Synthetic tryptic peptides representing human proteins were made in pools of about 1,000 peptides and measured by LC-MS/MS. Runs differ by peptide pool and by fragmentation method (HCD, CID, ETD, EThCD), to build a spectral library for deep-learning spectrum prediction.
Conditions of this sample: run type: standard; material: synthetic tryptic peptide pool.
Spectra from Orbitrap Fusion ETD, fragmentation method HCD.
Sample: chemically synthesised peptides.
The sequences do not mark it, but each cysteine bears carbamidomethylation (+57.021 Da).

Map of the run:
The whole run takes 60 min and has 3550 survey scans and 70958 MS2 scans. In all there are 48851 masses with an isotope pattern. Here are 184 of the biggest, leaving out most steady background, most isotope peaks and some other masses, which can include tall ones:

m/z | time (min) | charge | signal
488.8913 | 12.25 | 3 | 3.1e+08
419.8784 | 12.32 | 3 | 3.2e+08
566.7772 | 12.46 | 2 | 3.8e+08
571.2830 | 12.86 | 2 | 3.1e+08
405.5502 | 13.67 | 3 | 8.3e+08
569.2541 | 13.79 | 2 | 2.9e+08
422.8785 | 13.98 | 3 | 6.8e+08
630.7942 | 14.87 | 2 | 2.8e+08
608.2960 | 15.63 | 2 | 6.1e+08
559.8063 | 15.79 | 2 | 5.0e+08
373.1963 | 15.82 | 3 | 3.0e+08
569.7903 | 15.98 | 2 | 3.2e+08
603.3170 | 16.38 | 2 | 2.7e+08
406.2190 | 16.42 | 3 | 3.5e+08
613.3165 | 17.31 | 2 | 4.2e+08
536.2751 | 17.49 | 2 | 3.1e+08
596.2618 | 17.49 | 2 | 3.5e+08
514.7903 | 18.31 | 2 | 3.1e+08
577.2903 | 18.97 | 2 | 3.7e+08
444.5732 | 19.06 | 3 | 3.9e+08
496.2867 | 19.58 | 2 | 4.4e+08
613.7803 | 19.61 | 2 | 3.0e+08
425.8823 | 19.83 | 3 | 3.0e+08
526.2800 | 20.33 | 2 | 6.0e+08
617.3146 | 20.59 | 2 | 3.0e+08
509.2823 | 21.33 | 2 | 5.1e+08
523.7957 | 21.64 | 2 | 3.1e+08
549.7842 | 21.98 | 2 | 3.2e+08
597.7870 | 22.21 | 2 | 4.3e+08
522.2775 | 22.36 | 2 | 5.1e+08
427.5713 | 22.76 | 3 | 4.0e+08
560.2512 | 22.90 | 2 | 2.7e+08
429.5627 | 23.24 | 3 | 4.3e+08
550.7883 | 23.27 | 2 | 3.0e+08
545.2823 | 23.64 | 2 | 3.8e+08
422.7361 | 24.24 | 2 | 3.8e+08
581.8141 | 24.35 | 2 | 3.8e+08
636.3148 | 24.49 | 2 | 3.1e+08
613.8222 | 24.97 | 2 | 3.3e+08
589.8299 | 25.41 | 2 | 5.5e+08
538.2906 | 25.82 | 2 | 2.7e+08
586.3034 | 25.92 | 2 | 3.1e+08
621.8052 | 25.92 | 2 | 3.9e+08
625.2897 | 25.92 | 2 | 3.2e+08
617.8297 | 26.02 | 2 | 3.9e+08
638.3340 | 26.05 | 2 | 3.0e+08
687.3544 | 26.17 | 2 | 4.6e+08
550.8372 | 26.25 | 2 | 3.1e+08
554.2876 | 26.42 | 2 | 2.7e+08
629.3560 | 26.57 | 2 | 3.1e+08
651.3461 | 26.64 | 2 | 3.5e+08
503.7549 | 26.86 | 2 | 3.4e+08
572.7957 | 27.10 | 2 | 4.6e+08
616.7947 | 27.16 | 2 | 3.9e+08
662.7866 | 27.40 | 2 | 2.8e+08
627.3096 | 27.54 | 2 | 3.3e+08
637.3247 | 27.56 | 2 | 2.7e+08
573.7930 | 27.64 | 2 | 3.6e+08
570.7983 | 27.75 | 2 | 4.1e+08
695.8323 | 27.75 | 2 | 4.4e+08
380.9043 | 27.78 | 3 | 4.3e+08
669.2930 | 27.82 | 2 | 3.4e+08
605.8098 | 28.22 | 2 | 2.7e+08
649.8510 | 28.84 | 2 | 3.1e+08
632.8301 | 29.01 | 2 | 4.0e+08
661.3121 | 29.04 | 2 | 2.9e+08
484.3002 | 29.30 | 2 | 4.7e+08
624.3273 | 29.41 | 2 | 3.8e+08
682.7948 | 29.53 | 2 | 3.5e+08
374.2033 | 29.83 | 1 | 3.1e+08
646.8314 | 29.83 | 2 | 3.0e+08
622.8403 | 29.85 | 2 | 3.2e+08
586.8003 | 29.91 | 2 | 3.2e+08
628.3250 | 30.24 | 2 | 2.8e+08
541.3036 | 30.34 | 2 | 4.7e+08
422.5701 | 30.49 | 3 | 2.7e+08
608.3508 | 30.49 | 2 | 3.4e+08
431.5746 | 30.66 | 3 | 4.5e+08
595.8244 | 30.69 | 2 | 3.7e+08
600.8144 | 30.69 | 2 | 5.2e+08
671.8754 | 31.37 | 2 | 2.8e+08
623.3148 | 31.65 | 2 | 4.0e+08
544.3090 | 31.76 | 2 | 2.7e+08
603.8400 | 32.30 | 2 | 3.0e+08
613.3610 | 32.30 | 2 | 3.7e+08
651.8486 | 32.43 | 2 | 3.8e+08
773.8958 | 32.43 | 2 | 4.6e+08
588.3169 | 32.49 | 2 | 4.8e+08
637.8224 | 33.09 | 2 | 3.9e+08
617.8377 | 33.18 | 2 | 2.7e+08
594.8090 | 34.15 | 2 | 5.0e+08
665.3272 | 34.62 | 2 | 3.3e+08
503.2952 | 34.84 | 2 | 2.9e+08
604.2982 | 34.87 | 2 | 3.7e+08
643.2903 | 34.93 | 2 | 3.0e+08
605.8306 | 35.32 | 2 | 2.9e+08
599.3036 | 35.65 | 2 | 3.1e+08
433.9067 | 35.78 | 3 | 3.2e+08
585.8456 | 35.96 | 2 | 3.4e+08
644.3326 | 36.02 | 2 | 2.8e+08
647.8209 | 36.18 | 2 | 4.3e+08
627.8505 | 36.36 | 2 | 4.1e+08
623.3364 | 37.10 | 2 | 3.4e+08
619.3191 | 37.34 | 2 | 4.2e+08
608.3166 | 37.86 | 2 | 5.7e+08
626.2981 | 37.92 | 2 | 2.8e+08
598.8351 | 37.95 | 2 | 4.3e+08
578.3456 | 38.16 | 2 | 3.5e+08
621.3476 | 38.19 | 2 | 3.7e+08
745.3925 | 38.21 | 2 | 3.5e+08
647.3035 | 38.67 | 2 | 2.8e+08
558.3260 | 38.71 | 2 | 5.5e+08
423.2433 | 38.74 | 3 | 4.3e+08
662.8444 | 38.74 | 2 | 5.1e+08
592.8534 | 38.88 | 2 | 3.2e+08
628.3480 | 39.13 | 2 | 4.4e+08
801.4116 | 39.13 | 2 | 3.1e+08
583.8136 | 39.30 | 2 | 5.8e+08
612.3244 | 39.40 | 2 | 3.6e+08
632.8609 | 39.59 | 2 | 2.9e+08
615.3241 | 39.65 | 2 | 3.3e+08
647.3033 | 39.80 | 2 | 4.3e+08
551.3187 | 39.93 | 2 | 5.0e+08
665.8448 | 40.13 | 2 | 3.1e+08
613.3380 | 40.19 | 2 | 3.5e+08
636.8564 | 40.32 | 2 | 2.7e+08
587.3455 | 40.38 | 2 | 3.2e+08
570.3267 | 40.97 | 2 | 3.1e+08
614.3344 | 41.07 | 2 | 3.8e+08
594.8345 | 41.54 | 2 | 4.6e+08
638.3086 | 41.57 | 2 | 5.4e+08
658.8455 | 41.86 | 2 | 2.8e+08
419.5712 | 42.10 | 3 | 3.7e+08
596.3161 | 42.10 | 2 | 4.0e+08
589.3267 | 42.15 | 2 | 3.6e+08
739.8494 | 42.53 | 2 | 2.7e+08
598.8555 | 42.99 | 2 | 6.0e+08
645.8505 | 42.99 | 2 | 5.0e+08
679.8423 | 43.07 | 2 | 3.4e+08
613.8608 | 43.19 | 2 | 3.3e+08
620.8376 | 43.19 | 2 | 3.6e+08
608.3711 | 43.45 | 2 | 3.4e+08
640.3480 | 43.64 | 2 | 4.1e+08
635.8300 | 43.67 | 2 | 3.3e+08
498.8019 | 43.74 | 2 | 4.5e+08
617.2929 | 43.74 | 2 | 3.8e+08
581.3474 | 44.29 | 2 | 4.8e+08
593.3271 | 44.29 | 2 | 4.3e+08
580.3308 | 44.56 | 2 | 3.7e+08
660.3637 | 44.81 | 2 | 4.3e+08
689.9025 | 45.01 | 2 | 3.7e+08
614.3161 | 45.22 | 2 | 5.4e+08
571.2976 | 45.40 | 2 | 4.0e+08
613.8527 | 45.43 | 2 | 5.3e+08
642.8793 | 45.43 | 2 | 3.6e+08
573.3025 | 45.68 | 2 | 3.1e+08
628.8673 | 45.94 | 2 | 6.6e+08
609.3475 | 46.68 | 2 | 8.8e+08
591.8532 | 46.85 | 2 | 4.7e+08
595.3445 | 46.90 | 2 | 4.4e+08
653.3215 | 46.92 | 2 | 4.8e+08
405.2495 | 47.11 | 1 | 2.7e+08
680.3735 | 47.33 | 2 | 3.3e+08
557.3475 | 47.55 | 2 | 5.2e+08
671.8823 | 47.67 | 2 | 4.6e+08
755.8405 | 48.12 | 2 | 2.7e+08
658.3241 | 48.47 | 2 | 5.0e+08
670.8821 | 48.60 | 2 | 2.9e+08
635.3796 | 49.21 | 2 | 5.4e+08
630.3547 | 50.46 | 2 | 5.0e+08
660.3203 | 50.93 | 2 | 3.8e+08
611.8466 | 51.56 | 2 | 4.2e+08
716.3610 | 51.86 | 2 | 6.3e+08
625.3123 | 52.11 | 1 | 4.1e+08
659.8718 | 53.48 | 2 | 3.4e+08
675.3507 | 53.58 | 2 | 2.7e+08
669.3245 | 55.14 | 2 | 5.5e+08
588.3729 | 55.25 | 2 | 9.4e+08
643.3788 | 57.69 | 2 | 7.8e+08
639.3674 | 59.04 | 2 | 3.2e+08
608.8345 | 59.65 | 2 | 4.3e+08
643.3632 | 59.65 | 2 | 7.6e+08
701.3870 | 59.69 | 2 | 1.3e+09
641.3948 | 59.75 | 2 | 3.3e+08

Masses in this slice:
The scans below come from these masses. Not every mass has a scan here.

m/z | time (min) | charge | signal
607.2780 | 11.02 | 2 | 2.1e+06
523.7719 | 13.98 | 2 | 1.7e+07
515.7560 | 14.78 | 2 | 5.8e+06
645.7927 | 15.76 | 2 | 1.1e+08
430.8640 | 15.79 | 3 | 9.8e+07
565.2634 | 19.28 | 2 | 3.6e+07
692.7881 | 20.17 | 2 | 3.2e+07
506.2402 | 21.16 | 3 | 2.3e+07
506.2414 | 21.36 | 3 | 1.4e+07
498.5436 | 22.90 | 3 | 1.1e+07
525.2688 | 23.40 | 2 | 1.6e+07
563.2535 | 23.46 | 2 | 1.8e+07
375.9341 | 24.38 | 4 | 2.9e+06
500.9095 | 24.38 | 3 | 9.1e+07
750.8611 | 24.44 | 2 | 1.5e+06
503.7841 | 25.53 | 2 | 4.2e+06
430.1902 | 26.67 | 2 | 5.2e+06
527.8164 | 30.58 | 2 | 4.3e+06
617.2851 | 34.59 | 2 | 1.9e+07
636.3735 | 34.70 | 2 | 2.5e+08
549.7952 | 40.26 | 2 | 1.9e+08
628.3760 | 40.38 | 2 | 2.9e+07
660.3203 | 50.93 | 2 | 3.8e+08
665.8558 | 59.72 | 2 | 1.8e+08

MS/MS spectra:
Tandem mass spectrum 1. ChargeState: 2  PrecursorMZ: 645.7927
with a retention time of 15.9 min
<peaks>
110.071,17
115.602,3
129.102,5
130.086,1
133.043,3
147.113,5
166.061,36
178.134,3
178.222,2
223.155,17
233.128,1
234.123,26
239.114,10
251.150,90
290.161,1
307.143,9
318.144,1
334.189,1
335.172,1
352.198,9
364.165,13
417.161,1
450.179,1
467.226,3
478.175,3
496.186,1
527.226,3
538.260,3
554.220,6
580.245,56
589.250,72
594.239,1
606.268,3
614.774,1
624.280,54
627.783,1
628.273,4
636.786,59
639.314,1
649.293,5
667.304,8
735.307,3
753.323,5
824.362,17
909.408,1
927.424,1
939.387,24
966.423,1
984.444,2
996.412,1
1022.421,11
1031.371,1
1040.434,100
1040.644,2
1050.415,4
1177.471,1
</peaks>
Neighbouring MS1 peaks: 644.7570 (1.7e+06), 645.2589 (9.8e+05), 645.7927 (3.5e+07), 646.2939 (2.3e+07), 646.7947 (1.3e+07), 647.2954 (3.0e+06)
Assigned peaks: 147.11 = y1 | 307.14 = y2 | 364.17 = y3 | 527.23 = y4 | 624.28 = y5 | 753.32 = y6 | 824.36 = y7 | 939.39 = y8 | 1040.43 = y9 | 589.25 = y10++ | 251.15 = b2 | 352.20 = b3 | 467.23 = b4 | 538.26 = b5 | 667.30 = b6 | 927.42 = b8 | 984.44 = b9 | 129.10 = y1-H2O | 130.09 = y1-NH3 | 735.31 = y6-H2O | 1022.42 = y9-H2O | 580.25 = y10-H2O++ | 334.19 = b3-H2O | 649.29 = b6-H2O | 909.41 = b8-H2O | 966.42 = b9-H2O | 223.16 = a2 | 639.31 = a6 | 636.79 = parent-H2O++ | 239.11 = internal-HT | 318.14 = internal-PYG | 417.16 = internal-TDAE | 478.18 = internal-PYGC | 110.07 = imm H | 133.04 = imm C(cam)
Rank 1: IHTDAEPYGCK
Est. probability: 99%

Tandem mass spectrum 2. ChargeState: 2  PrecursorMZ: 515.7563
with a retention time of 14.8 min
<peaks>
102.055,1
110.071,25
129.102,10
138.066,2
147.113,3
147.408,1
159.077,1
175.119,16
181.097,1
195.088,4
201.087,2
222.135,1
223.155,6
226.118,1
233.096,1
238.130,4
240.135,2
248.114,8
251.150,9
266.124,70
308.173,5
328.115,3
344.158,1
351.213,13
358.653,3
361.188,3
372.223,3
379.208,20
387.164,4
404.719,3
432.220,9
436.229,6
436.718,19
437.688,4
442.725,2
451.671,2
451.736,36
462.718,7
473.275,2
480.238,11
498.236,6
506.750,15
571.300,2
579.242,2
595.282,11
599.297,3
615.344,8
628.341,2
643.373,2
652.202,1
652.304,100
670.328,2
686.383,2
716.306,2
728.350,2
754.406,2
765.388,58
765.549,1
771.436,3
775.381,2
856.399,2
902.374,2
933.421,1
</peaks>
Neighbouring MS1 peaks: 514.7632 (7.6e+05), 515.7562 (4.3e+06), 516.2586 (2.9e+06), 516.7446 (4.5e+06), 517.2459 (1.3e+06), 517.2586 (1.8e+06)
Assigned peaks: 175.12 = y1 | 432.22 = y4 | 595.28 = y5 | 652.30 = y6 | 765.39 = y7 | 480.24 = y9++ | 266.12 = b3 | 379.21 = b4 | 436.23 = b5 | 599.30 = b6 | 670.33 = b7 | 856.40 = b9 | 344.16 = y3-NH3 | 442.73 = y8-H2O++ | 248.11 = b3-H2O | 238.13 = a3 | 351.21 = a4 | 571.30 = a6 | 506.75 = parent-H2O++ | 195.09 = internal-GH | 223.16 = internal-HL-CO | 251.15 = internal-HL | 308.17 = internal-GHL | 110.07 = imm H
Rank 1: AGHLGYAADR
Est. probability: 99%

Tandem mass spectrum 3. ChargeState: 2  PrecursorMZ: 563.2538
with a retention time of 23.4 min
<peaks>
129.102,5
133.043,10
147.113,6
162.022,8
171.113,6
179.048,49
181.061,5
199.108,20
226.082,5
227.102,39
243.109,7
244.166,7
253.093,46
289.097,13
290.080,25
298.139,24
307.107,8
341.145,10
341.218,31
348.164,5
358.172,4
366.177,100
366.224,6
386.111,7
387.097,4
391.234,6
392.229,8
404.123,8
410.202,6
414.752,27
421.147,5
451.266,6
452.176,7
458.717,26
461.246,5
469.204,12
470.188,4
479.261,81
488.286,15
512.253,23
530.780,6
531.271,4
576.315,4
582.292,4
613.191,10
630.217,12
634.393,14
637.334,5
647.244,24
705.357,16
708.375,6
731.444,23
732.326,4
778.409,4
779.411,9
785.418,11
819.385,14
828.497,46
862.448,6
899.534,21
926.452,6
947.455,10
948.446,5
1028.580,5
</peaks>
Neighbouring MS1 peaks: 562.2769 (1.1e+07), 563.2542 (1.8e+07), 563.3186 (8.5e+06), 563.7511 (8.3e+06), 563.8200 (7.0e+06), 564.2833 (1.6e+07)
Assigned peaks: 179.05 = y1 | 307.11 = y2 | 421.15 = y3 | 647.24 = y5 | 253.09 = b2 | 366.18 = b3 | 479.26 = b4 | 576.32 = b5 | 705.36 = b6 | 410.20 = b7++ | 947.46 = b8 | 289.10 = y2-H2O | 290.08 = y2-NH3 | 404.12 = y3-NH3 | 630.22 = y5-NH3 | 348.16 = b3-H2O | 461.25 = b4-H2O | 451.27 = a4 | 199.11 = internal-PE-CO | 227.10 = internal-PE | 243.11 = internal-NQ | 341.15 = internal-PEN | 469.20 = internal-PENQ | 133.04 = imm C(cam) | 948.45 = b8 M+1
Rank 1: DHILPENQC
Est. probability: 99%

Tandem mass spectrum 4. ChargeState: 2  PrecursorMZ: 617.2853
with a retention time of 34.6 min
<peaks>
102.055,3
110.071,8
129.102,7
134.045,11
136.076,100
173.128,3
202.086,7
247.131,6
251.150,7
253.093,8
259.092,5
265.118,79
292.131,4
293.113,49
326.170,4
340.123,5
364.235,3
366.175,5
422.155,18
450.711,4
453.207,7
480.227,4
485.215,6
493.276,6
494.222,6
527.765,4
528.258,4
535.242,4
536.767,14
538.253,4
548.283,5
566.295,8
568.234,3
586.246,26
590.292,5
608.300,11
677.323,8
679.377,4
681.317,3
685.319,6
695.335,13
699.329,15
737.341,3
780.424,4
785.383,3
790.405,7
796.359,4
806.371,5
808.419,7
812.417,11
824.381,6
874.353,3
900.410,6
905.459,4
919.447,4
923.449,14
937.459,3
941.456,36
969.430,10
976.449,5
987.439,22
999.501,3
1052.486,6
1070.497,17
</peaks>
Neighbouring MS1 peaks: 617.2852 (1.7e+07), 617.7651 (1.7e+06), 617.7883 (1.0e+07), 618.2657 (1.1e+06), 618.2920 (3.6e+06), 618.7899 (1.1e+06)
Assigned peaks: 134.05 = y1 | 247.13 = y2 | 586.25 = y5 | 699.33 = y6 | 812.42 = y7 | 941.46 = y8 | 1070.50 = y9 | 293.11 = b2 | 422.16 = b3 | 535.24 = b4 | 785.38 = b6 | 900.41 = b7 | 450.71 = b7++ | 987.44 = b8 | 494.22 = b8++ | 568.23 = y5-H2O | 681.32 = y6-H2O | 923.45 = y8-H2O | 1052.49 = y9-H2O | 969.43 = b8-H2O | 485.22 = b8-H2O++ | 265.12 = a2 | 251.15 = internal-LH | 253.09 = internal-HD | 259.09 = internal-EE | 340.12 = internal-HDS | 364.24 = internal-ILH | 366.18 = internal-LHD | 453.21 = internal-LHDS | 493.28 = internal-EILH | 102.06 = imm E | 110.07 = imm H | 136.08 = imm Y
Rank 1: YEEILHDSLD
Est. probability: 99%

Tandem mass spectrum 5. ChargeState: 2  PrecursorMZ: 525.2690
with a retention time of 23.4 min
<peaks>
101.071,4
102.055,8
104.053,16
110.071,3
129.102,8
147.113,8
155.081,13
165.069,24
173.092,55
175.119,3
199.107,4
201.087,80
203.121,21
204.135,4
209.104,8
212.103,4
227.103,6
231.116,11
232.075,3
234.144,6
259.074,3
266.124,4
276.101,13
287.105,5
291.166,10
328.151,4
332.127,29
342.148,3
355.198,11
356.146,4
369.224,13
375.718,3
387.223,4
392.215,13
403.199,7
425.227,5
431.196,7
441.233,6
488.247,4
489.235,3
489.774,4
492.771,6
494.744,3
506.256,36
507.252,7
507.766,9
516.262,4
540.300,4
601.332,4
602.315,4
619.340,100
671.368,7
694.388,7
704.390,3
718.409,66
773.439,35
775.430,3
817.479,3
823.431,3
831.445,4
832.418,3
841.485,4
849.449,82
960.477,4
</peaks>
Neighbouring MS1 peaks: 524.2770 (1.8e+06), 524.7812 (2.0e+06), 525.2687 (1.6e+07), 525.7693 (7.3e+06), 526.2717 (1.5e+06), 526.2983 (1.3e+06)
Assigned peaks: 147.11 = y1 | 204.14 = y2 | 291.17 = y3 | 392.22 = y4 | 506.26 = y5 | 619.34 = y6 | 718.41 = y7 | 849.45 = y8 | 425.23 = y8++ | 201.09 = b2 | 332.13 = b3 | 431.20 = b4 | 129.10 = y1-H2O | 488.25 = y5-H2O | 489.24 = y5-NH3 | 601.33 = y6-H2O | 602.32 = y6-NH3 | 831.45 = y8-H2O | 832.42 = y8-NH3 | 960.48 = y9-H2O | 173.09 = a2 | 403.20 = a4 | 516.26 = parent-H2O++ | 203.12 = internal-MV-CO | 231.12 = internal-MV | 102.06 = imm E | 104.05 = imm M | 507.25 = y5 M+1
Rank 1: AEMVINTSGK
Est. probability: 99%

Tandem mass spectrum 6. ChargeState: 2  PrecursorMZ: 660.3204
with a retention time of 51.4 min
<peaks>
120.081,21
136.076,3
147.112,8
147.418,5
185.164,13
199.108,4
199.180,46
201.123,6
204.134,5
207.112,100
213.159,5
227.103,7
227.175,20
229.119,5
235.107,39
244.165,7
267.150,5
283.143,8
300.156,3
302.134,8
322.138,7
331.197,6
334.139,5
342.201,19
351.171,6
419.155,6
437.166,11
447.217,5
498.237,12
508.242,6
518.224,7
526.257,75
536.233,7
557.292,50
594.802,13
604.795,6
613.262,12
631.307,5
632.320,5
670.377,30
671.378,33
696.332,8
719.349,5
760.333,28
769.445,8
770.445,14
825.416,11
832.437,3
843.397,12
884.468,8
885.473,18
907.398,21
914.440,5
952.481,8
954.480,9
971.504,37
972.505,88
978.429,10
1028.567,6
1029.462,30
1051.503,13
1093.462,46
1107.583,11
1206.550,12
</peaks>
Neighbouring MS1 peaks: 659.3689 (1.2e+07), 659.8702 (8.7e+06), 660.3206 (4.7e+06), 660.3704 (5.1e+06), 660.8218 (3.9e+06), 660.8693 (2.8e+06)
Assigned peaks: 147.11 = y1 | 204.13 = y2 | 351.17 = y3 | 498.24 = y4 | 613.26 = y5 | 760.33 = y6 | 907.40 = y7 | 978.43 = y8 | 1093.46 = y9 | 1206.55 = y10 | 227.18 = b2 | 342.20 = b3 | 334.14 = y3-NH3 | 696.33 = y6-CH4SO | 843.40 = y7-CH4SO | 914.44 = y8-CH4SO | 1029.46 = y9-CH4SO | 199.18 = a2 | 300.16 = internal-LDA | 447.22 = internal-LDAF | 120.08 = imm F
Rank 1: ILDAFFDFM[Oxidation]GK
Est. probability: 99%

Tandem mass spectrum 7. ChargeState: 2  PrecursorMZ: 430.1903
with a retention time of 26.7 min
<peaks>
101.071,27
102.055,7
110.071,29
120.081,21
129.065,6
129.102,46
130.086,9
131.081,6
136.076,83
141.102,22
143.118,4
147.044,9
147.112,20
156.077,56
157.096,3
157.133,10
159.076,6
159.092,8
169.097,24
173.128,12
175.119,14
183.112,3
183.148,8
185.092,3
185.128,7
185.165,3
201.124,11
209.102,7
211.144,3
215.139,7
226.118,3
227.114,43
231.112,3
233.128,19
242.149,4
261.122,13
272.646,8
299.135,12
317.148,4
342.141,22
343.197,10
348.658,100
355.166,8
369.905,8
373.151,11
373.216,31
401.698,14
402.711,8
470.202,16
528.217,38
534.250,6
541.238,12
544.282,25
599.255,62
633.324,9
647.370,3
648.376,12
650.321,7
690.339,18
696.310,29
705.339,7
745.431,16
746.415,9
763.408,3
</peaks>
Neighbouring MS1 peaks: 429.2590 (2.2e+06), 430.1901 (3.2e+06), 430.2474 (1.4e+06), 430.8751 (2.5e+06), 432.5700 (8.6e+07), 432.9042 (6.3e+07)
Assigned peaks: 156.08 = y1 | 227.11 = y2 | 342.14 = y3 | 528.22 = y4 | 599.26 = y5 | 696.31 = y6 | 348.66 = y6++ | 261.12 = b2 | 209.10 = y2-H2O | 233.13 = a2 | 141.10 = internal-PA-CO | 169.10 = internal-PA | 373.15 = internal-AWD | 470.20 = internal-PAWD | 541.24 = internal-PAWDA | 110.07 = imm H | 136.08 = imm Y | 159.09 = imm W
Rank 1: YPAWDAH
Est. probability: 99%

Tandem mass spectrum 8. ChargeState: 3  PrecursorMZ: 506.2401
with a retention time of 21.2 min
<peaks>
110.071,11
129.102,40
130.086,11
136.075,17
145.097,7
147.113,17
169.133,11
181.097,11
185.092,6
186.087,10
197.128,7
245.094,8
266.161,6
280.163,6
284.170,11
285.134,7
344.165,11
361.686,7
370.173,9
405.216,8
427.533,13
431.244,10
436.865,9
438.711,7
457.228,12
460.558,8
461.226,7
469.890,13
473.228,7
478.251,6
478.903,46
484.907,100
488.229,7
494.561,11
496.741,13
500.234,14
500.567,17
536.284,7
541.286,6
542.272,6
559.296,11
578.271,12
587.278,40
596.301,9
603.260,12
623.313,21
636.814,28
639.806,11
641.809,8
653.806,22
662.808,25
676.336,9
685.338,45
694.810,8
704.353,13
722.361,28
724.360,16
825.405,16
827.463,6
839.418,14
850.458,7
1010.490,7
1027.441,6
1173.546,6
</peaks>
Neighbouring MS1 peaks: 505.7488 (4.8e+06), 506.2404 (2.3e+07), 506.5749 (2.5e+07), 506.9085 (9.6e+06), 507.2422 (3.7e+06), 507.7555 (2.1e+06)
Assigned peaks: 147.11 = y1 | 284.17 = y2 | 431.24 = y3 | 559.30 = y4 | 722.36 = y5 | 361.69 = y5++ | 850.46 = y6 | 1010.49 = y7 | 1173.55 = y8 | 587.28 = y8++ | 636.81 = y9++ | 685.34 = y10++ | 457.23 = y10+++ | 245.09 = b2 | 344.17 = b3 | 129.10 = y1-H2O | 130.09 = y1-NH3 | 266.16 = y2-H2O | 541.29 = y4-H2O | 542.27 = y4-NH3 | 181.10 = b2-CH4SO | 280.16 = b3-CH4SO | 603.26 = b5-CH4SO | 484.91 = parent-CH4SO+++ | 500.23 = parent-H2O+++ | 500.57 = parent-NH3+++ | 110.07 = imm H | 136.08 = imm Y
Rank 1: M[Oxidation]PVYCKYQFHK
Est. probability: 99%

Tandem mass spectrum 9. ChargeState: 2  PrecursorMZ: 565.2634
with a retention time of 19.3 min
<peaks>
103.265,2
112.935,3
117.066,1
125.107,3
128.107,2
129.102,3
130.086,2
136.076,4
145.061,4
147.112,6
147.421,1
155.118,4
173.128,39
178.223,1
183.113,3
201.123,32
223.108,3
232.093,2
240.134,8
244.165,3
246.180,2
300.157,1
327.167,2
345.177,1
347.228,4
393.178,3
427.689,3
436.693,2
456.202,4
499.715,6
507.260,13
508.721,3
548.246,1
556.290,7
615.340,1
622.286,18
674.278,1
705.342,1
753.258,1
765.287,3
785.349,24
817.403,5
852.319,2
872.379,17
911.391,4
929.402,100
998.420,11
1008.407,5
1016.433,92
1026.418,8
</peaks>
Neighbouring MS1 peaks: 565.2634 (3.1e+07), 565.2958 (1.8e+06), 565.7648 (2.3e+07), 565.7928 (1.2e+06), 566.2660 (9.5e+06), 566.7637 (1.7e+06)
Assigned peaks: 147.11 = y1 | 246.18 = y2 | 347.23 = y3 | 507.26 = y4 | 622.29 = y5 | 785.35 = y6 | 393.18 = y6++ | 872.38 = y7 | 436.69 = y7++ | 929.40 = y8 | 1016.43 = y9 | 508.72 = y9++ | 201.12 = b2 | 345.18 = b4 | 129.10 = y1-H2O | 130.09 = y1-NH3 | 427.69 = y7-H2O++ | 911.39 = y8-H2O | 456.20 = y8-H2O++ | 998.42 = y9-H2O | 499.72 = y9-H2O++ | 183.11 = b2-H2O | 240.13 = b3-H2O | 327.17 = b4-H2O | 765.29 = b7-H2O | 173.13 = a2 | 117.07 = internal-SG-CO | 145.06 = internal-SG | 232.09 = internal-SGS | 136.08 = imm Y
Rank 1: LSGSYDCTVK
Est. probability: 99%

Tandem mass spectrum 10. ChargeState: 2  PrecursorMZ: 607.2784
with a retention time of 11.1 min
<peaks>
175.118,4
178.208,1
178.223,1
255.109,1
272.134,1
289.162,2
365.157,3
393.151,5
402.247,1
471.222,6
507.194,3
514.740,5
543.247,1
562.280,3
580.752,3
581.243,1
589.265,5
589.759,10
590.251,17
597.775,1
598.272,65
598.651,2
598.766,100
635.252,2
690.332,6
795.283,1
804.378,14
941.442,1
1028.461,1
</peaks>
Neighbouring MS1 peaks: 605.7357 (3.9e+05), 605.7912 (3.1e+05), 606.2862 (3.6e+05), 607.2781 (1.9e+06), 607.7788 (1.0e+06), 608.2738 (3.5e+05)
Assigned peaks: 175.12 = y1 | 289.16 = y2 | 402.25 = y3 | 562.28 = y4 | 690.33 = y5 | 804.38 = y6 | 941.44 = y7 | 471.22 = y7++ | 1028.46 = y8 | 514.74 = y8++ | 543.25 = y9++ | 272.13 = y2-NH3 | 255.11 = b3-H2O | 393.15 = b4-NH3 | 507.19 = b5-NH3 | 635.25 = b6-NH3 | 795.28 = b7-NH3 | 598.27 = parent-H2O++ | 598.77 = parent-NH3++
Rank 1: QGSHNQCLNR
Est. probability: 99%

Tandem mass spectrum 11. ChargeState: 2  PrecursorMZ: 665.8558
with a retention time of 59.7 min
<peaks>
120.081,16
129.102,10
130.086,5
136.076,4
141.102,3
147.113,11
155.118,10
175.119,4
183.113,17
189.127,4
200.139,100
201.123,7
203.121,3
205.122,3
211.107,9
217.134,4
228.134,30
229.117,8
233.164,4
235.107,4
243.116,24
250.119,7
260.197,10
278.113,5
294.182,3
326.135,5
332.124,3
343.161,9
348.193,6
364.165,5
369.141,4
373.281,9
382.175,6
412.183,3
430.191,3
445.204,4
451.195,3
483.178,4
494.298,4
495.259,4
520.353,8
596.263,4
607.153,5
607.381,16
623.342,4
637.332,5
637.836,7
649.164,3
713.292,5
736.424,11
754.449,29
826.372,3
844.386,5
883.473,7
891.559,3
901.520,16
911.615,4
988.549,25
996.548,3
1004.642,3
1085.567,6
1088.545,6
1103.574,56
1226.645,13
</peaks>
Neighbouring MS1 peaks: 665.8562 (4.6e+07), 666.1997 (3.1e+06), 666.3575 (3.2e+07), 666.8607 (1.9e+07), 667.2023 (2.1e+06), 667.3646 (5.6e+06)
Assigned peaks: 147.11 = y1 | 260.20 = y2 | 373.28 = y3 | 520.35 = y4 | 607.38 = y5 | 754.45 = y6 | 901.52 = y7 | 988.55 = y8 | 1103.57 = y9 | 228.13 = b2 | 343.16 = b3 | 430.19 = b4 | 129.10 = y1-H2O | 130.09 = y1-NH3 | 1085.57 = y9-H2O | 211.11 = b2-NH3 | 326.14 = b3-NH3 | 412.18 = b4-H2O | 200.14 = a2 | 201.12 = internal-LD-CO | 229.12 = internal-LD | 235.11 = internal-SF | 348.19 = internal-SFL | 364.17 = internal-SFF-H2O | 382.18 = internal-SFF | 495.26 = internal-FSFL | 120.08 = imm F
Rank 1: NLDSFFSFLLK
Est. probability: 99%

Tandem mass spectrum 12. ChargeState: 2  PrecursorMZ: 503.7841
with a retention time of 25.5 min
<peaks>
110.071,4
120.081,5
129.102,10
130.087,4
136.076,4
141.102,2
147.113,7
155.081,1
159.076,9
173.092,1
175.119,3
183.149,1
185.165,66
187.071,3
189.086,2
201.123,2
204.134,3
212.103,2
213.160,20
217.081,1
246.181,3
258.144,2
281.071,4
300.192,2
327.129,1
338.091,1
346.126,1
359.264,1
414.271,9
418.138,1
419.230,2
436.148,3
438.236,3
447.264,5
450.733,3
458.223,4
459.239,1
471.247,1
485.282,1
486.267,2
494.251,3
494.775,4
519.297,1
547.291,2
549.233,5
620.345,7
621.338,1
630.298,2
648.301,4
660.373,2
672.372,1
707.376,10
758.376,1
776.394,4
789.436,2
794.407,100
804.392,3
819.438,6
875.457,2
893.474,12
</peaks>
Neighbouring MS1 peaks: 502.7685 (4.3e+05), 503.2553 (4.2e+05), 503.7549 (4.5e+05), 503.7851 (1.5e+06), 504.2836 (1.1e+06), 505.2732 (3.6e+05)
Assigned peaks: 147.11 = y1 | 246.18 = y2 | 359.26 = y3 | 519.30 = y4 | 620.35 = y5 | 707.38 = y6 | 794.41 = y7 | 893.47 = y8 | 213.16 = b2 | 300.19 = b3 | 648.30 = b6 | 129.10 = y1-H2O | 130.09 = y1-NH3 | 776.39 = y7-H2O | 875.46 = y8-H2O | 438.24 = y8-H2O++ | 185.17 = a2 | 494.78 = parent-H2O++ | 189.09 = internal-ST | 436.15 = internal-SSTC | 621.34 = y5 M+1
Rank 1: LVSSTCIVK
Est. probability: 99%

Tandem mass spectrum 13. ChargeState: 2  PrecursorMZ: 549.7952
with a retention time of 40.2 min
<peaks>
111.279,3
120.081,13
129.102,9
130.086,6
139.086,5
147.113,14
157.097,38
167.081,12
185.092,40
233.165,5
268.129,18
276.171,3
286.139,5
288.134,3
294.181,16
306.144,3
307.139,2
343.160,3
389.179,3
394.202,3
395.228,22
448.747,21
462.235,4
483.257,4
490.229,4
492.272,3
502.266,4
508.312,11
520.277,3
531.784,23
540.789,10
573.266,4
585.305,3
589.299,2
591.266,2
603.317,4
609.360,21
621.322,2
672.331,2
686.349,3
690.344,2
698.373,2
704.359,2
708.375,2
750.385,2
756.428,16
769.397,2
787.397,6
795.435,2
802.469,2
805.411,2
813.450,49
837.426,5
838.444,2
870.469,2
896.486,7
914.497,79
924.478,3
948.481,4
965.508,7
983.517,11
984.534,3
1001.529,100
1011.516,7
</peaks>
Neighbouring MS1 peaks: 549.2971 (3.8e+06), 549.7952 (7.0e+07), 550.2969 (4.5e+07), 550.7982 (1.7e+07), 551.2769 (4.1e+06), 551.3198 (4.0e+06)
Assigned peaks: 147.11 = y1 | 294.18 = y2 | 395.23 = y3 | 508.31 = y4 | 609.36 = y5 | 756.43 = y6 | 813.45 = y7 | 914.50 = y8 | 1001.53 = y9 | 185.09 = b2 | 286.14 = b3 | 343.16 = b4 | 490.23 = b5 | 704.36 = b7 | 805.41 = b8 | 129.10 = y1-H2O | 130.09 = y1-NH3 | 276.17 = y2-H2O | 795.44 = y7-H2O | 896.49 = y8-H2O | 448.75 = y8-H2O++ | 983.52 = y9-H2O | 167.08 = b2-H2O | 268.13 = b3-H2O | 573.27 = b6-H2O | 686.35 = b7-H2O | 787.40 = b8-H2O | 157.10 = a2 | 462.24 = a5 | 540.79 = parent-H2O++ | 288.13 = internal-TGF-H2O | 306.14 = internal-TGF | 120.08 = imm F | 984.53 = y9-H2O M+1
Rank 1: PSTGFTLTFK
Est. probability: 99%

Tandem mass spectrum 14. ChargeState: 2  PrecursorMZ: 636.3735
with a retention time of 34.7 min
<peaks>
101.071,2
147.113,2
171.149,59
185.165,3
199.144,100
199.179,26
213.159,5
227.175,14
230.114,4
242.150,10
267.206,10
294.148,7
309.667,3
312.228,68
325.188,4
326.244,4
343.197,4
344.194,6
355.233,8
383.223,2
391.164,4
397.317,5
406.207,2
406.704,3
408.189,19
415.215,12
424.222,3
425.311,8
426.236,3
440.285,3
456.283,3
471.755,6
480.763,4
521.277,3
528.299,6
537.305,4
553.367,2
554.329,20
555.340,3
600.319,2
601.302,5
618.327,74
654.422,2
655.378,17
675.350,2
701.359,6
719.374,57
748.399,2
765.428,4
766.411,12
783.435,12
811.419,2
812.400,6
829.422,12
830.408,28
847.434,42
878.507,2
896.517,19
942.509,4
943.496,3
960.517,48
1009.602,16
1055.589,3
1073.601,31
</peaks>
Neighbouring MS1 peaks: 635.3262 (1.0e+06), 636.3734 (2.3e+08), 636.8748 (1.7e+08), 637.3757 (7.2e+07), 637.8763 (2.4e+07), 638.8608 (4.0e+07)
Assigned peaks: 147.11 = y1 | 294.15 = y2 | 408.19 = y3 | 521.28 = y4 | 618.33 = y5 | 309.67 = y5++ | 719.37 = y6 | 847.43 = y7 | 424.22 = y7++ | 960.52 = y8 | 480.76 = y8++ | 1073.60 = y9 | 537.31 = y9++ | 199.14 = b2 | 312.23 = b3 | 425.31 = b4 | 553.37 = b5 | 654.42 = b6 | 344.19 = y3-CH4SO | 391.16 = y3-NH3 | 554.33 = y5-CH4SO | 601.30 = y5-NH3 | 655.38 = y6-CH4SO | 701.36 = y6-H2O | 783.44 = y7-CH4SO | 829.42 = y7-H2O | 830.41 = y7-NH3 | 415.22 = y7-H2O++ | 896.52 = y8-CH4SO | 942.51 = y8-H2O | 943.50 = y8-NH3 | 471.76 = y8-H2O++ | 1009.60 = y9-CH4SO | 1055.59 = y9-H2O | 528.30 = y9-H2O++ | 171.15 = a2 | 397.32 = a4 | 185.17 = internal-VI-CO | 199.18 = internal-II-CO | 213.16 = internal-VI | 227.18 = internal-II | 230.11 = internal-QT | 242.15 = internal-IQ | 325.19 = internal-PIN | 326.24 = internal-VII | 343.20 = internal-IQT | 355.23 = internal-IIQ | 426.24 = internal-TPIN | 456.28 = internal-IIQT | 101.07 = imm Q | 555.34 = y5-CH4SO M+1
Rank 1: VVIIQTPINM[Oxidation]K
Est. probability: 99%

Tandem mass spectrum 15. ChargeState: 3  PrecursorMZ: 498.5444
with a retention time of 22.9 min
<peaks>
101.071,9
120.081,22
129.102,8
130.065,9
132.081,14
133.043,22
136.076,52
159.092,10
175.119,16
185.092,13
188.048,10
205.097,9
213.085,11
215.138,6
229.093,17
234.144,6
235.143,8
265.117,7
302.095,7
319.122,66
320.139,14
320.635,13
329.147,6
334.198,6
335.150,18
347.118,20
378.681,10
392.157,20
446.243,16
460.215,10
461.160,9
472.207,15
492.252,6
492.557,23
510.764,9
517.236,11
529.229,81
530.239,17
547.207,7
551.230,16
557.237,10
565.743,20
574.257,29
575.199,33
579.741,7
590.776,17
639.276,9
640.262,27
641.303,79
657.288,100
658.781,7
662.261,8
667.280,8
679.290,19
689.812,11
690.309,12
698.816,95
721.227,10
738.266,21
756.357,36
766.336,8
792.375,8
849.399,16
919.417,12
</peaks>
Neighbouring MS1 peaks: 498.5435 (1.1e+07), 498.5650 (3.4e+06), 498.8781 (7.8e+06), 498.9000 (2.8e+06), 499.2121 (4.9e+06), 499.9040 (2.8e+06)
Assigned peaks: 175.12 = y1 | 335.15 = y2 | 472.21 = y3 | 529.23 = y4 | 265.12 = y4++ | 657.29 = y5 | 329.15 = y5++ | 756.36 = y6 | 378.68 = y6++ | 919.42 = y7 | 460.22 = y7++ | 517.24 = y8++ | 574.26 = y9++ | 347.12 = b2 | 461.16 = b3 | 575.20 = b4 | 738.27 = b5 | 640.26 = y5-NH3 | 320.64 = y5-NH3++ | 565.74 = y9-NH3++ | 658.78 = y10-NH3++ | 133.04 = a1 | 319.12 = a2 | 547.21 = a4 | 229.09 = internal-NN | 392.16 = internal-NNY | 101.07 = imm Q | 136.08 = imm Y | 159.09 = imm W | 530.24 = y4 M+1
Rank 1: CWNNYVQGHCR
Est. probability: 99%

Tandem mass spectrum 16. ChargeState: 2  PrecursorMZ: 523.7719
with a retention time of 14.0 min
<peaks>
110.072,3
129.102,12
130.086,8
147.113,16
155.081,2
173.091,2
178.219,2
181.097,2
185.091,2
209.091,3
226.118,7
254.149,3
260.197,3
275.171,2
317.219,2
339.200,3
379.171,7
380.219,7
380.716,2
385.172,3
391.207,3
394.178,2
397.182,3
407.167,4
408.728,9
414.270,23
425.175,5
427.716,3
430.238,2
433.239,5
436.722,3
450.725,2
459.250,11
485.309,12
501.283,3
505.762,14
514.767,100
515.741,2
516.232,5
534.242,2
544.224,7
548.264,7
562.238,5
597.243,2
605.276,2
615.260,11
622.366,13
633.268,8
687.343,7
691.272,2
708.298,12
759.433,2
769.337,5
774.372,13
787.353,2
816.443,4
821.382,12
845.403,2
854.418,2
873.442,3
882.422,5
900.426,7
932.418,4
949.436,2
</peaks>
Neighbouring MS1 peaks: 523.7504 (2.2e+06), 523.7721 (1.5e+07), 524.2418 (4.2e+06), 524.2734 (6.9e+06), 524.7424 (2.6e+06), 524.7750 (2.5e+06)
Assigned peaks: 147.11 = y1 | 260.20 = y2 | 317.22 = y3 | 414.27 = y4 | 485.31 = y5 | 622.37 = y6 | 759.43 = y7 | 380.22 = y7++ | 816.44 = y8 | 408.73 = y8++ | 459.25 = y9++ | 425.18 = b4 | 562.24 = b5 | 633.27 = b6 | 787.35 = b8 | 394.18 = b8++ | 900.43 = b9 | 450.73 = b9++ | 129.10 = y1-H2O | 130.09 = y1-NH3 | 407.17 = b4-H2O | 544.22 = b5-H2O | 615.26 = b6-H2O | 769.34 = b8-H2O | 385.17 = b8-H2O++ | 882.42 = b9-H2O | 397.18 = a4 | 534.24 = a5 | 605.28 = a6 | 514.77 = parent-H2O++ | 155.08 = internal-PG | 226.12 = internal-APG | 339.20 = internal-APGL | 110.07 = imm H | 380.72 = y7++ M+1
Rank 1: ETGHHAPGLK
Est. probability: 99%

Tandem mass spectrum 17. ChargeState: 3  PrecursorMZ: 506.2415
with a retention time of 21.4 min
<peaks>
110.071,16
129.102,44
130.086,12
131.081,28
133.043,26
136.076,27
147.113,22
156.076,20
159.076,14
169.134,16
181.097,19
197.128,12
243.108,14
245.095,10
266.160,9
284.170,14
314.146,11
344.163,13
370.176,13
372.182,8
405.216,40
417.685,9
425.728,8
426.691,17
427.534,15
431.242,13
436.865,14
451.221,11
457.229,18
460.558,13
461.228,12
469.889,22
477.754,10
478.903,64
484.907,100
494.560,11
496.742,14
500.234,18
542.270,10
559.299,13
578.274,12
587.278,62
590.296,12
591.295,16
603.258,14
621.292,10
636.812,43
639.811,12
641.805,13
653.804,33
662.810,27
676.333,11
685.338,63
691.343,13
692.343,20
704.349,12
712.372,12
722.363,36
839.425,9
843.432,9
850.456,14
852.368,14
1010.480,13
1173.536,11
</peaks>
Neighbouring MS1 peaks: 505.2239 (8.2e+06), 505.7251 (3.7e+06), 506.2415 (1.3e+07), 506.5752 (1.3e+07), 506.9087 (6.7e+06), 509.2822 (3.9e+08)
Same precursor as scan 8 and at about the same time. The peaks in common include scan 8's y4, y5, y6, y7, y8++, y9++, y10++ and y10+++.
Assigned peaks: 147.11 = y1 | 284.17 = y2 | 431.24 = y3 | 559.30 = y4 | 722.36 = y5 | 850.46 = y6 | 425.73 = y6++ | 1010.48 = y7 | 587.28 = y8++ | 636.81 = y9++ | 685.34 = y10++ | 457.23 = y10+++ | 245.10 = b2 | 344.16 = b3 | 129.10 = y1-H2O | 130.09 = y1-NH3 | 266.16 = y2-H2O | 542.27 = y4-NH3 | 181.10 = b2-CH4SO | 603.26 = b5-CH4SO | 484.91 = parent-CH4SO+++ | 500.23 = parent-H2O+++ | 110.07 = imm H | 133.04 = imm C(cam) | 136.08 = imm Y
Rank 1: M[Oxidation]PVYCKYQFHK
Est. probability: 99%

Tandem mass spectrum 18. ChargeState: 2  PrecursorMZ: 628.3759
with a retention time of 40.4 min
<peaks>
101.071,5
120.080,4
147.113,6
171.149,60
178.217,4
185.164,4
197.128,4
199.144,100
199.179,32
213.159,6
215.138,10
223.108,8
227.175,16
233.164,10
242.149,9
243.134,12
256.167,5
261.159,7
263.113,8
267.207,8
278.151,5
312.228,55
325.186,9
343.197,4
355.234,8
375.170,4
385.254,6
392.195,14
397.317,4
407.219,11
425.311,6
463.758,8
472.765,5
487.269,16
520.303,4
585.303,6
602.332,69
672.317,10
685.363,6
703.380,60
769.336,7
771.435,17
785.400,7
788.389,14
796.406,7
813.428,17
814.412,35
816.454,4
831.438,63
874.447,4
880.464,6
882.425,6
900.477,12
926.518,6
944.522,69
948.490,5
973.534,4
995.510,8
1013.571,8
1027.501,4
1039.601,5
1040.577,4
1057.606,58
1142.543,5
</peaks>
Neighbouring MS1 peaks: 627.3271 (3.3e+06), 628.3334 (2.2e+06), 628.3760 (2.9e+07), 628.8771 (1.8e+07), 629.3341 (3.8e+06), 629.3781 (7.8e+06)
Compared with scan 14, the neutral mass is about 16.00 Da lighter. Recurring here: that scan's b2, b3, b4 and y1. Shifted by that mass: that scan's y2 to 278.15, y3 to 392.20, y5 to 602.33, y6 to 703.38, y7 to 831.44.
Assigned peaks: 147.11 = y1 | 278.15 = y2 | 392.20 = y3 | 602.33 = y5 | 703.38 = y6 | 831.44 = y7 | 944.52 = y8 | 472.77 = y8++ | 1057.61 = y9 | 199.14 = b2 | 312.23 = b3 | 425.31 = b4 | 375.17 = y3-NH3 | 487.27 = y4-H2O | 585.30 = y5-NH3 | 685.36 = y6-H2O | 813.43 = y7-H2O | 814.41 = y7-NH3 | 407.22 = y7-H2O++ | 926.52 = y8-H2O | 463.76 = y8-H2O++ | 1039.60 = y9-H2O | 1040.58 = y9-NH3 | 520.30 = y9-H2O++ | 171.15 = a2 | 397.32 = a4 | 185.16 = internal-VI-CO | 199.18 = internal-II-CO | 213.16 = internal-VI | 227.18 = internal-II | 242.15 = internal-IQ | 325.19 = internal-PIN | 343.20 = internal-IQT | 355.23 = internal-IIQ | 101.07 = imm Q
Rank 1: VVIIQTPINMK
Est. probability: 99%
Further peaks fit a co-eluting peptide: EILEGSLEPLR [z=2] - 243.13 = b2 | 385.25 = y3 | 771.44 = y7 | 900.48 = y8 | 1013.57 = y9

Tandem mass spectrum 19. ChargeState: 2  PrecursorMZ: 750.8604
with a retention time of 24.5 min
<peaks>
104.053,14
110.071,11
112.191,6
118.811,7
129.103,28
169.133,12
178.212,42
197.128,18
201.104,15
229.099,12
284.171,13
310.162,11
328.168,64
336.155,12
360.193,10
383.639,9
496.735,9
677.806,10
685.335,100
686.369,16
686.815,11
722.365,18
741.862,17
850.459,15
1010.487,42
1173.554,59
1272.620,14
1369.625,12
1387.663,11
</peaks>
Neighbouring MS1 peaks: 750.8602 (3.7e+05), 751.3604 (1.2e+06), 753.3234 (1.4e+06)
Compared with scan 8, this peptide measures about 15.99 Da lighter. The peaks in common include that scan's y2, y5, y6, y7, y8 and y10++. Moved by the same mass: that scan's b2 to 229.10, b3 to 328.17.
Assigned peaks: 284.17 = y2 | 722.37 = y5 | 850.46 = y6 | 1010.49 = y7 | 1173.55 = y8 | 1272.62 = y9 | 685.34 = y10++ | 229.10 = b2 | 328.17 = b3 | 677.81 = b10++ | 129.10 = y1-H2O | 310.16 = b3-H2O | 201.10 = a2 | 741.86 = parent-H2O++ | 169.13 = internal-PV-CO | 197.13 = internal-PV | 360.19 = internal-PVY | 104.05 = imm M | 110.07 = imm H
Rank 1: MPVYCKYQFHK
Est. probability: 99%

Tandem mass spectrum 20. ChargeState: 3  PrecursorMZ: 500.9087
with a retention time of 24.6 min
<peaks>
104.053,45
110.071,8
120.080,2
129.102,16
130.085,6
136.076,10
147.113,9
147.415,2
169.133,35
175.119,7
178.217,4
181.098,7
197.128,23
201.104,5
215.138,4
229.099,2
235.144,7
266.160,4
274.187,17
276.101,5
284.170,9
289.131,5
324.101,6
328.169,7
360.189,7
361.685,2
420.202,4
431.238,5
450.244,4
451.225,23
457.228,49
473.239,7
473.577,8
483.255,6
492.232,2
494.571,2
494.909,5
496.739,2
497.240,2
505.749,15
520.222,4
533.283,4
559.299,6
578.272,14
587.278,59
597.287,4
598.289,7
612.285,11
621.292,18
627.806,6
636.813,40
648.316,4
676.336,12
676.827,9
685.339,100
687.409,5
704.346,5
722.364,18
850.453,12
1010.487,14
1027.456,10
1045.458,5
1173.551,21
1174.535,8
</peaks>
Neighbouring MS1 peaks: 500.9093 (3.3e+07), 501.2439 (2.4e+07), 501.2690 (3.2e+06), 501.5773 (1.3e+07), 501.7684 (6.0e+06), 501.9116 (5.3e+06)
Same neutral mass as scan 19, at another charge and at about the same time. Recurring here: that scan's b2, b3, y2, y5, y6, y7, y8 and y10++.
Assigned peaks: 147.11 = y1 | 284.17 = y2 | 431.24 = y3 | 559.30 = y4 | 722.36 = y5 | 361.69 = y5++ | 850.45 = y6 | 1010.49 = y7 | 505.75 = y7++ | 1173.55 = y8 | 587.28 = y8++ | 636.81 = y9++ | 685.34 = y10++ | 457.23 = y10+++ | 229.10 = b2 | 328.17 = b3 | 129.10 = y1-H2O | 130.09 = y1-NH3 | 266.16 = y2-H2O | 676.83 = y10-NH3++ | 201.10 = a2 | 494.91 = parent-H2O+++ | 169.13 = internal-PV-CO | 197.13 = internal-PV | 289.13 = internal-CK | 324.10 = internal-YC | 360.19 = internal-PVY | 520.22 = internal-PVYC | 648.32 = internal-PVYCK | 104.05 = imm M | 110.07 = imm H | 120.08 = imm F | 136.08 = imm Y | 1174.54 = y8 M+1
Rank 1: MPVYCKYQFHK
Est. probability: 99%

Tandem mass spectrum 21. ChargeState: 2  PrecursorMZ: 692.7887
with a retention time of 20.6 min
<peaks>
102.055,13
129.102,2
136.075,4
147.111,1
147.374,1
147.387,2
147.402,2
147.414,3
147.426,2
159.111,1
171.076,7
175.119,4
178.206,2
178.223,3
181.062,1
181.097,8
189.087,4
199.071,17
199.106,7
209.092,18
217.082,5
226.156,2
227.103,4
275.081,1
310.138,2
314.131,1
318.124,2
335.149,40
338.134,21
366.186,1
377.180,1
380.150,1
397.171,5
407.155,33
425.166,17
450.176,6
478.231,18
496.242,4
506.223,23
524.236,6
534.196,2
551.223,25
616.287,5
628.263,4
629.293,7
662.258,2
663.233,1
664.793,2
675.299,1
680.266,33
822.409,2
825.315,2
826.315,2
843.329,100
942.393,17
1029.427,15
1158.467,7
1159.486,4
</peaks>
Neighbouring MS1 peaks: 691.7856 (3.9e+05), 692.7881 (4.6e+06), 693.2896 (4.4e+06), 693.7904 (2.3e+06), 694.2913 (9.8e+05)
Assigned peaks: 175.12 = y1 | 335.15 = y2 | 450.18 = y3 | 551.22 = y4 | 680.27 = y5 | 843.33 = y6 | 942.39 = y7 | 1029.43 = y8 | 1158.47 = y9 | 628.26 = y10++ | 227.10 = b2 | 318.12 = y2-NH3 | 534.20 = y4-NH3 | 662.26 = y5-H2O | 663.23 = y5-NH3 | 825.32 = y6-H2O | 209.09 = b2-H2O | 338.13 = b3-H2O | 425.17 = b4-H2O | 524.24 = b5-H2O | 102.06 = a1 | 199.11 = a2 | 189.09 = internal-ES-CO | 199.07 = internal-ES-H2O | 217.08 = internal-ES | 314.13 = internal-PES | 136.08 = imm Y | 826.32 = y6-H2O M+1 | 1159.49 = y9 M+1
Rank 1: EPESVYETDCR
Est. probability: 99%

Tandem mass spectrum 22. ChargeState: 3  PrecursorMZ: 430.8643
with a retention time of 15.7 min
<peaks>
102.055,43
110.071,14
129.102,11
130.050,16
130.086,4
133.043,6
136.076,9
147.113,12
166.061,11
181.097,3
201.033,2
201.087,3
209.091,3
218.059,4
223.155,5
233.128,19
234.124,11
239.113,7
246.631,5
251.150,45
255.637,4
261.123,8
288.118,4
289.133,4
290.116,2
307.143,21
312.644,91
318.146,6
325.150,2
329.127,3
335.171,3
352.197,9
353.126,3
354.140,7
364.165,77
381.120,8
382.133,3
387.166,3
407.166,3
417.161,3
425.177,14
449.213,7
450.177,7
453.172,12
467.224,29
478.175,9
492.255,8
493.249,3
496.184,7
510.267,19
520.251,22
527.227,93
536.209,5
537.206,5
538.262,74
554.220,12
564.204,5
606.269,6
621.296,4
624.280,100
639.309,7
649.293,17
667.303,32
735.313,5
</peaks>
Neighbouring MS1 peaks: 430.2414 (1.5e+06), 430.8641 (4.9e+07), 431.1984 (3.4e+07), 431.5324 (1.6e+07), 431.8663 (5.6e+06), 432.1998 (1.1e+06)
The same neutral mass as scan 1, in a different charge state and at about the same time. Shared peaks include scan 1's b4, b5, b6, y1, y2, y3, y4 and y5.
Assigned peaks: 147.11 = y1 | 307.14 = y2 | 364.17 = y3 | 527.23 = y4 | 624.28 = y5 | 312.64 = y5++ | 251.15 = b2 | 352.20 = b3 | 467.22 = b4 | 538.26 = b5 | 667.30 = b6 | 129.10 = y1-H2O | 130.09 = y1-NH3 | 289.13 = y2-H2O | 290.12 = y2-NH3 | 735.31 = y6-H2O | 449.21 = b4-H2O | 520.25 = b5-H2O | 649.29 = b6-H2O | 325.15 = b6-H2O++ | 223.16 = a2 | 510.27 = a5 | 639.31 = a6 | 201.09 = internal-AE | 218.06 = internal-GC | 233.13 = internal-PY-CO | 239.11 = internal-HT | 261.12 = internal-PY | 288.12 = internal-TDA | 318.15 = internal-PYG | 354.14 = internal-HTD | 381.12 = internal-YGC | 417.16 = internal-TDAE | 425.18 = internal-HTDA | 478.18 = internal-PYGC | 102.06 = imm E | 110.07 = imm H | 133.04 = imm C(cam) | 136.08 = imm Y
Rank 1: IHTDAEPYGCK
Est. probability: 98%

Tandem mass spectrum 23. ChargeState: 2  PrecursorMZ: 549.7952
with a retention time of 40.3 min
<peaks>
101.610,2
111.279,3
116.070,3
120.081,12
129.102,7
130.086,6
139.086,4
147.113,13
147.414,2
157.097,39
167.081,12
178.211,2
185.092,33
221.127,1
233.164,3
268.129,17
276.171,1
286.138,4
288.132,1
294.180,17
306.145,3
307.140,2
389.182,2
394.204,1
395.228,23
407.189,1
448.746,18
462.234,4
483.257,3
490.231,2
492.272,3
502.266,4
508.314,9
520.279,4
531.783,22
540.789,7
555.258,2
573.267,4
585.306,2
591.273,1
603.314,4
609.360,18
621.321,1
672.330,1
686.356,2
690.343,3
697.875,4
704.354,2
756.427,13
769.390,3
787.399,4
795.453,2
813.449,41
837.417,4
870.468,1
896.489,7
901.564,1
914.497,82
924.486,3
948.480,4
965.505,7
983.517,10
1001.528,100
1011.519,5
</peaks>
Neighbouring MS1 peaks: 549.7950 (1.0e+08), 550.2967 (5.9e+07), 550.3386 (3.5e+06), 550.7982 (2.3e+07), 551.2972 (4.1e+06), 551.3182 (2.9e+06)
The same precursor as scan 13 and at about the same time. Shared peaks include scan 13's y2, y3, y4, y5, y6, y7, y8 and y9.
Assigned peaks: 147.11 = y1 | 294.18 = y2 | 395.23 = y3 | 508.31 = y4 | 609.36 = y5 | 756.43 = y6 | 813.45 = y7 | 914.50 = y8 | 1001.53 = y9 | 185.09 = b2 | 286.14 = b3 | 490.23 = b5 | 591.27 = b6 | 704.35 = b7 | 129.10 = y1-H2O | 130.09 = y1-NH3 | 276.17 = y2-H2O | 896.49 = y8-H2O | 448.75 = y8-H2O++ | 983.52 = y9-H2O | 167.08 = b2-H2O | 268.13 = b3-H2O | 573.27 = b6-H2O | 686.36 = b7-H2O | 787.40 = b8-H2O | 157.10 = a2 | 462.23 = a5 | 540.79 = parent-H2O++ | 288.13 = internal-TGF-H2O | 306.15 = internal-TGF | 407.19 = internal-TGFT | 120.08 = imm F
Rank 1: PSTGFTLTFK
Est. probability: 99%

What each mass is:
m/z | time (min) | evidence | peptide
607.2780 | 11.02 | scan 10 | QGSHNQCLNR
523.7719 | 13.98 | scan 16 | ETGHHAPGLK
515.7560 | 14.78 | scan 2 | AGHLGYAADR
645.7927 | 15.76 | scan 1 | IHTDAEPYGCK
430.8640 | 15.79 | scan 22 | IHTDAEPYGCK
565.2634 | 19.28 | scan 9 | LSGSYDCTVK
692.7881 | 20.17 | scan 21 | EPESVYETDCR
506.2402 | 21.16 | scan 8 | M[Oxidation]PVYCKYQFHK
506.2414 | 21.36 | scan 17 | M[Oxidation]PVYCKYQFHK
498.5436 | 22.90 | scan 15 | CWNNYVQGHCR
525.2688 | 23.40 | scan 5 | AEMVINTSGK
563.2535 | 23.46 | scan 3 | DHILPENQC
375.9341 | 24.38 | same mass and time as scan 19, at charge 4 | MPVYCKYQFHK
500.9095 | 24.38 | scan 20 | MPVYCKYQFHK
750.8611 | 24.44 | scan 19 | MPVYCKYQFHK
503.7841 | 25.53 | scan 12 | LVSSTCIVK
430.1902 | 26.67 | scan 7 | YPAWDAH
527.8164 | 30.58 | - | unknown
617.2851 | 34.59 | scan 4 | YEEILHDSLD
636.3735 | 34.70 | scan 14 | VVIIQTPINM[Oxidation]K
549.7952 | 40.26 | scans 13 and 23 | PSTGFTLTFK
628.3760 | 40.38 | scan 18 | VVIIQTPINMK
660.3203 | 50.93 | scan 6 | ILDAFFDFM[Oxidation]GK
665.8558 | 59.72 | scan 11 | NLDSFFSFLLK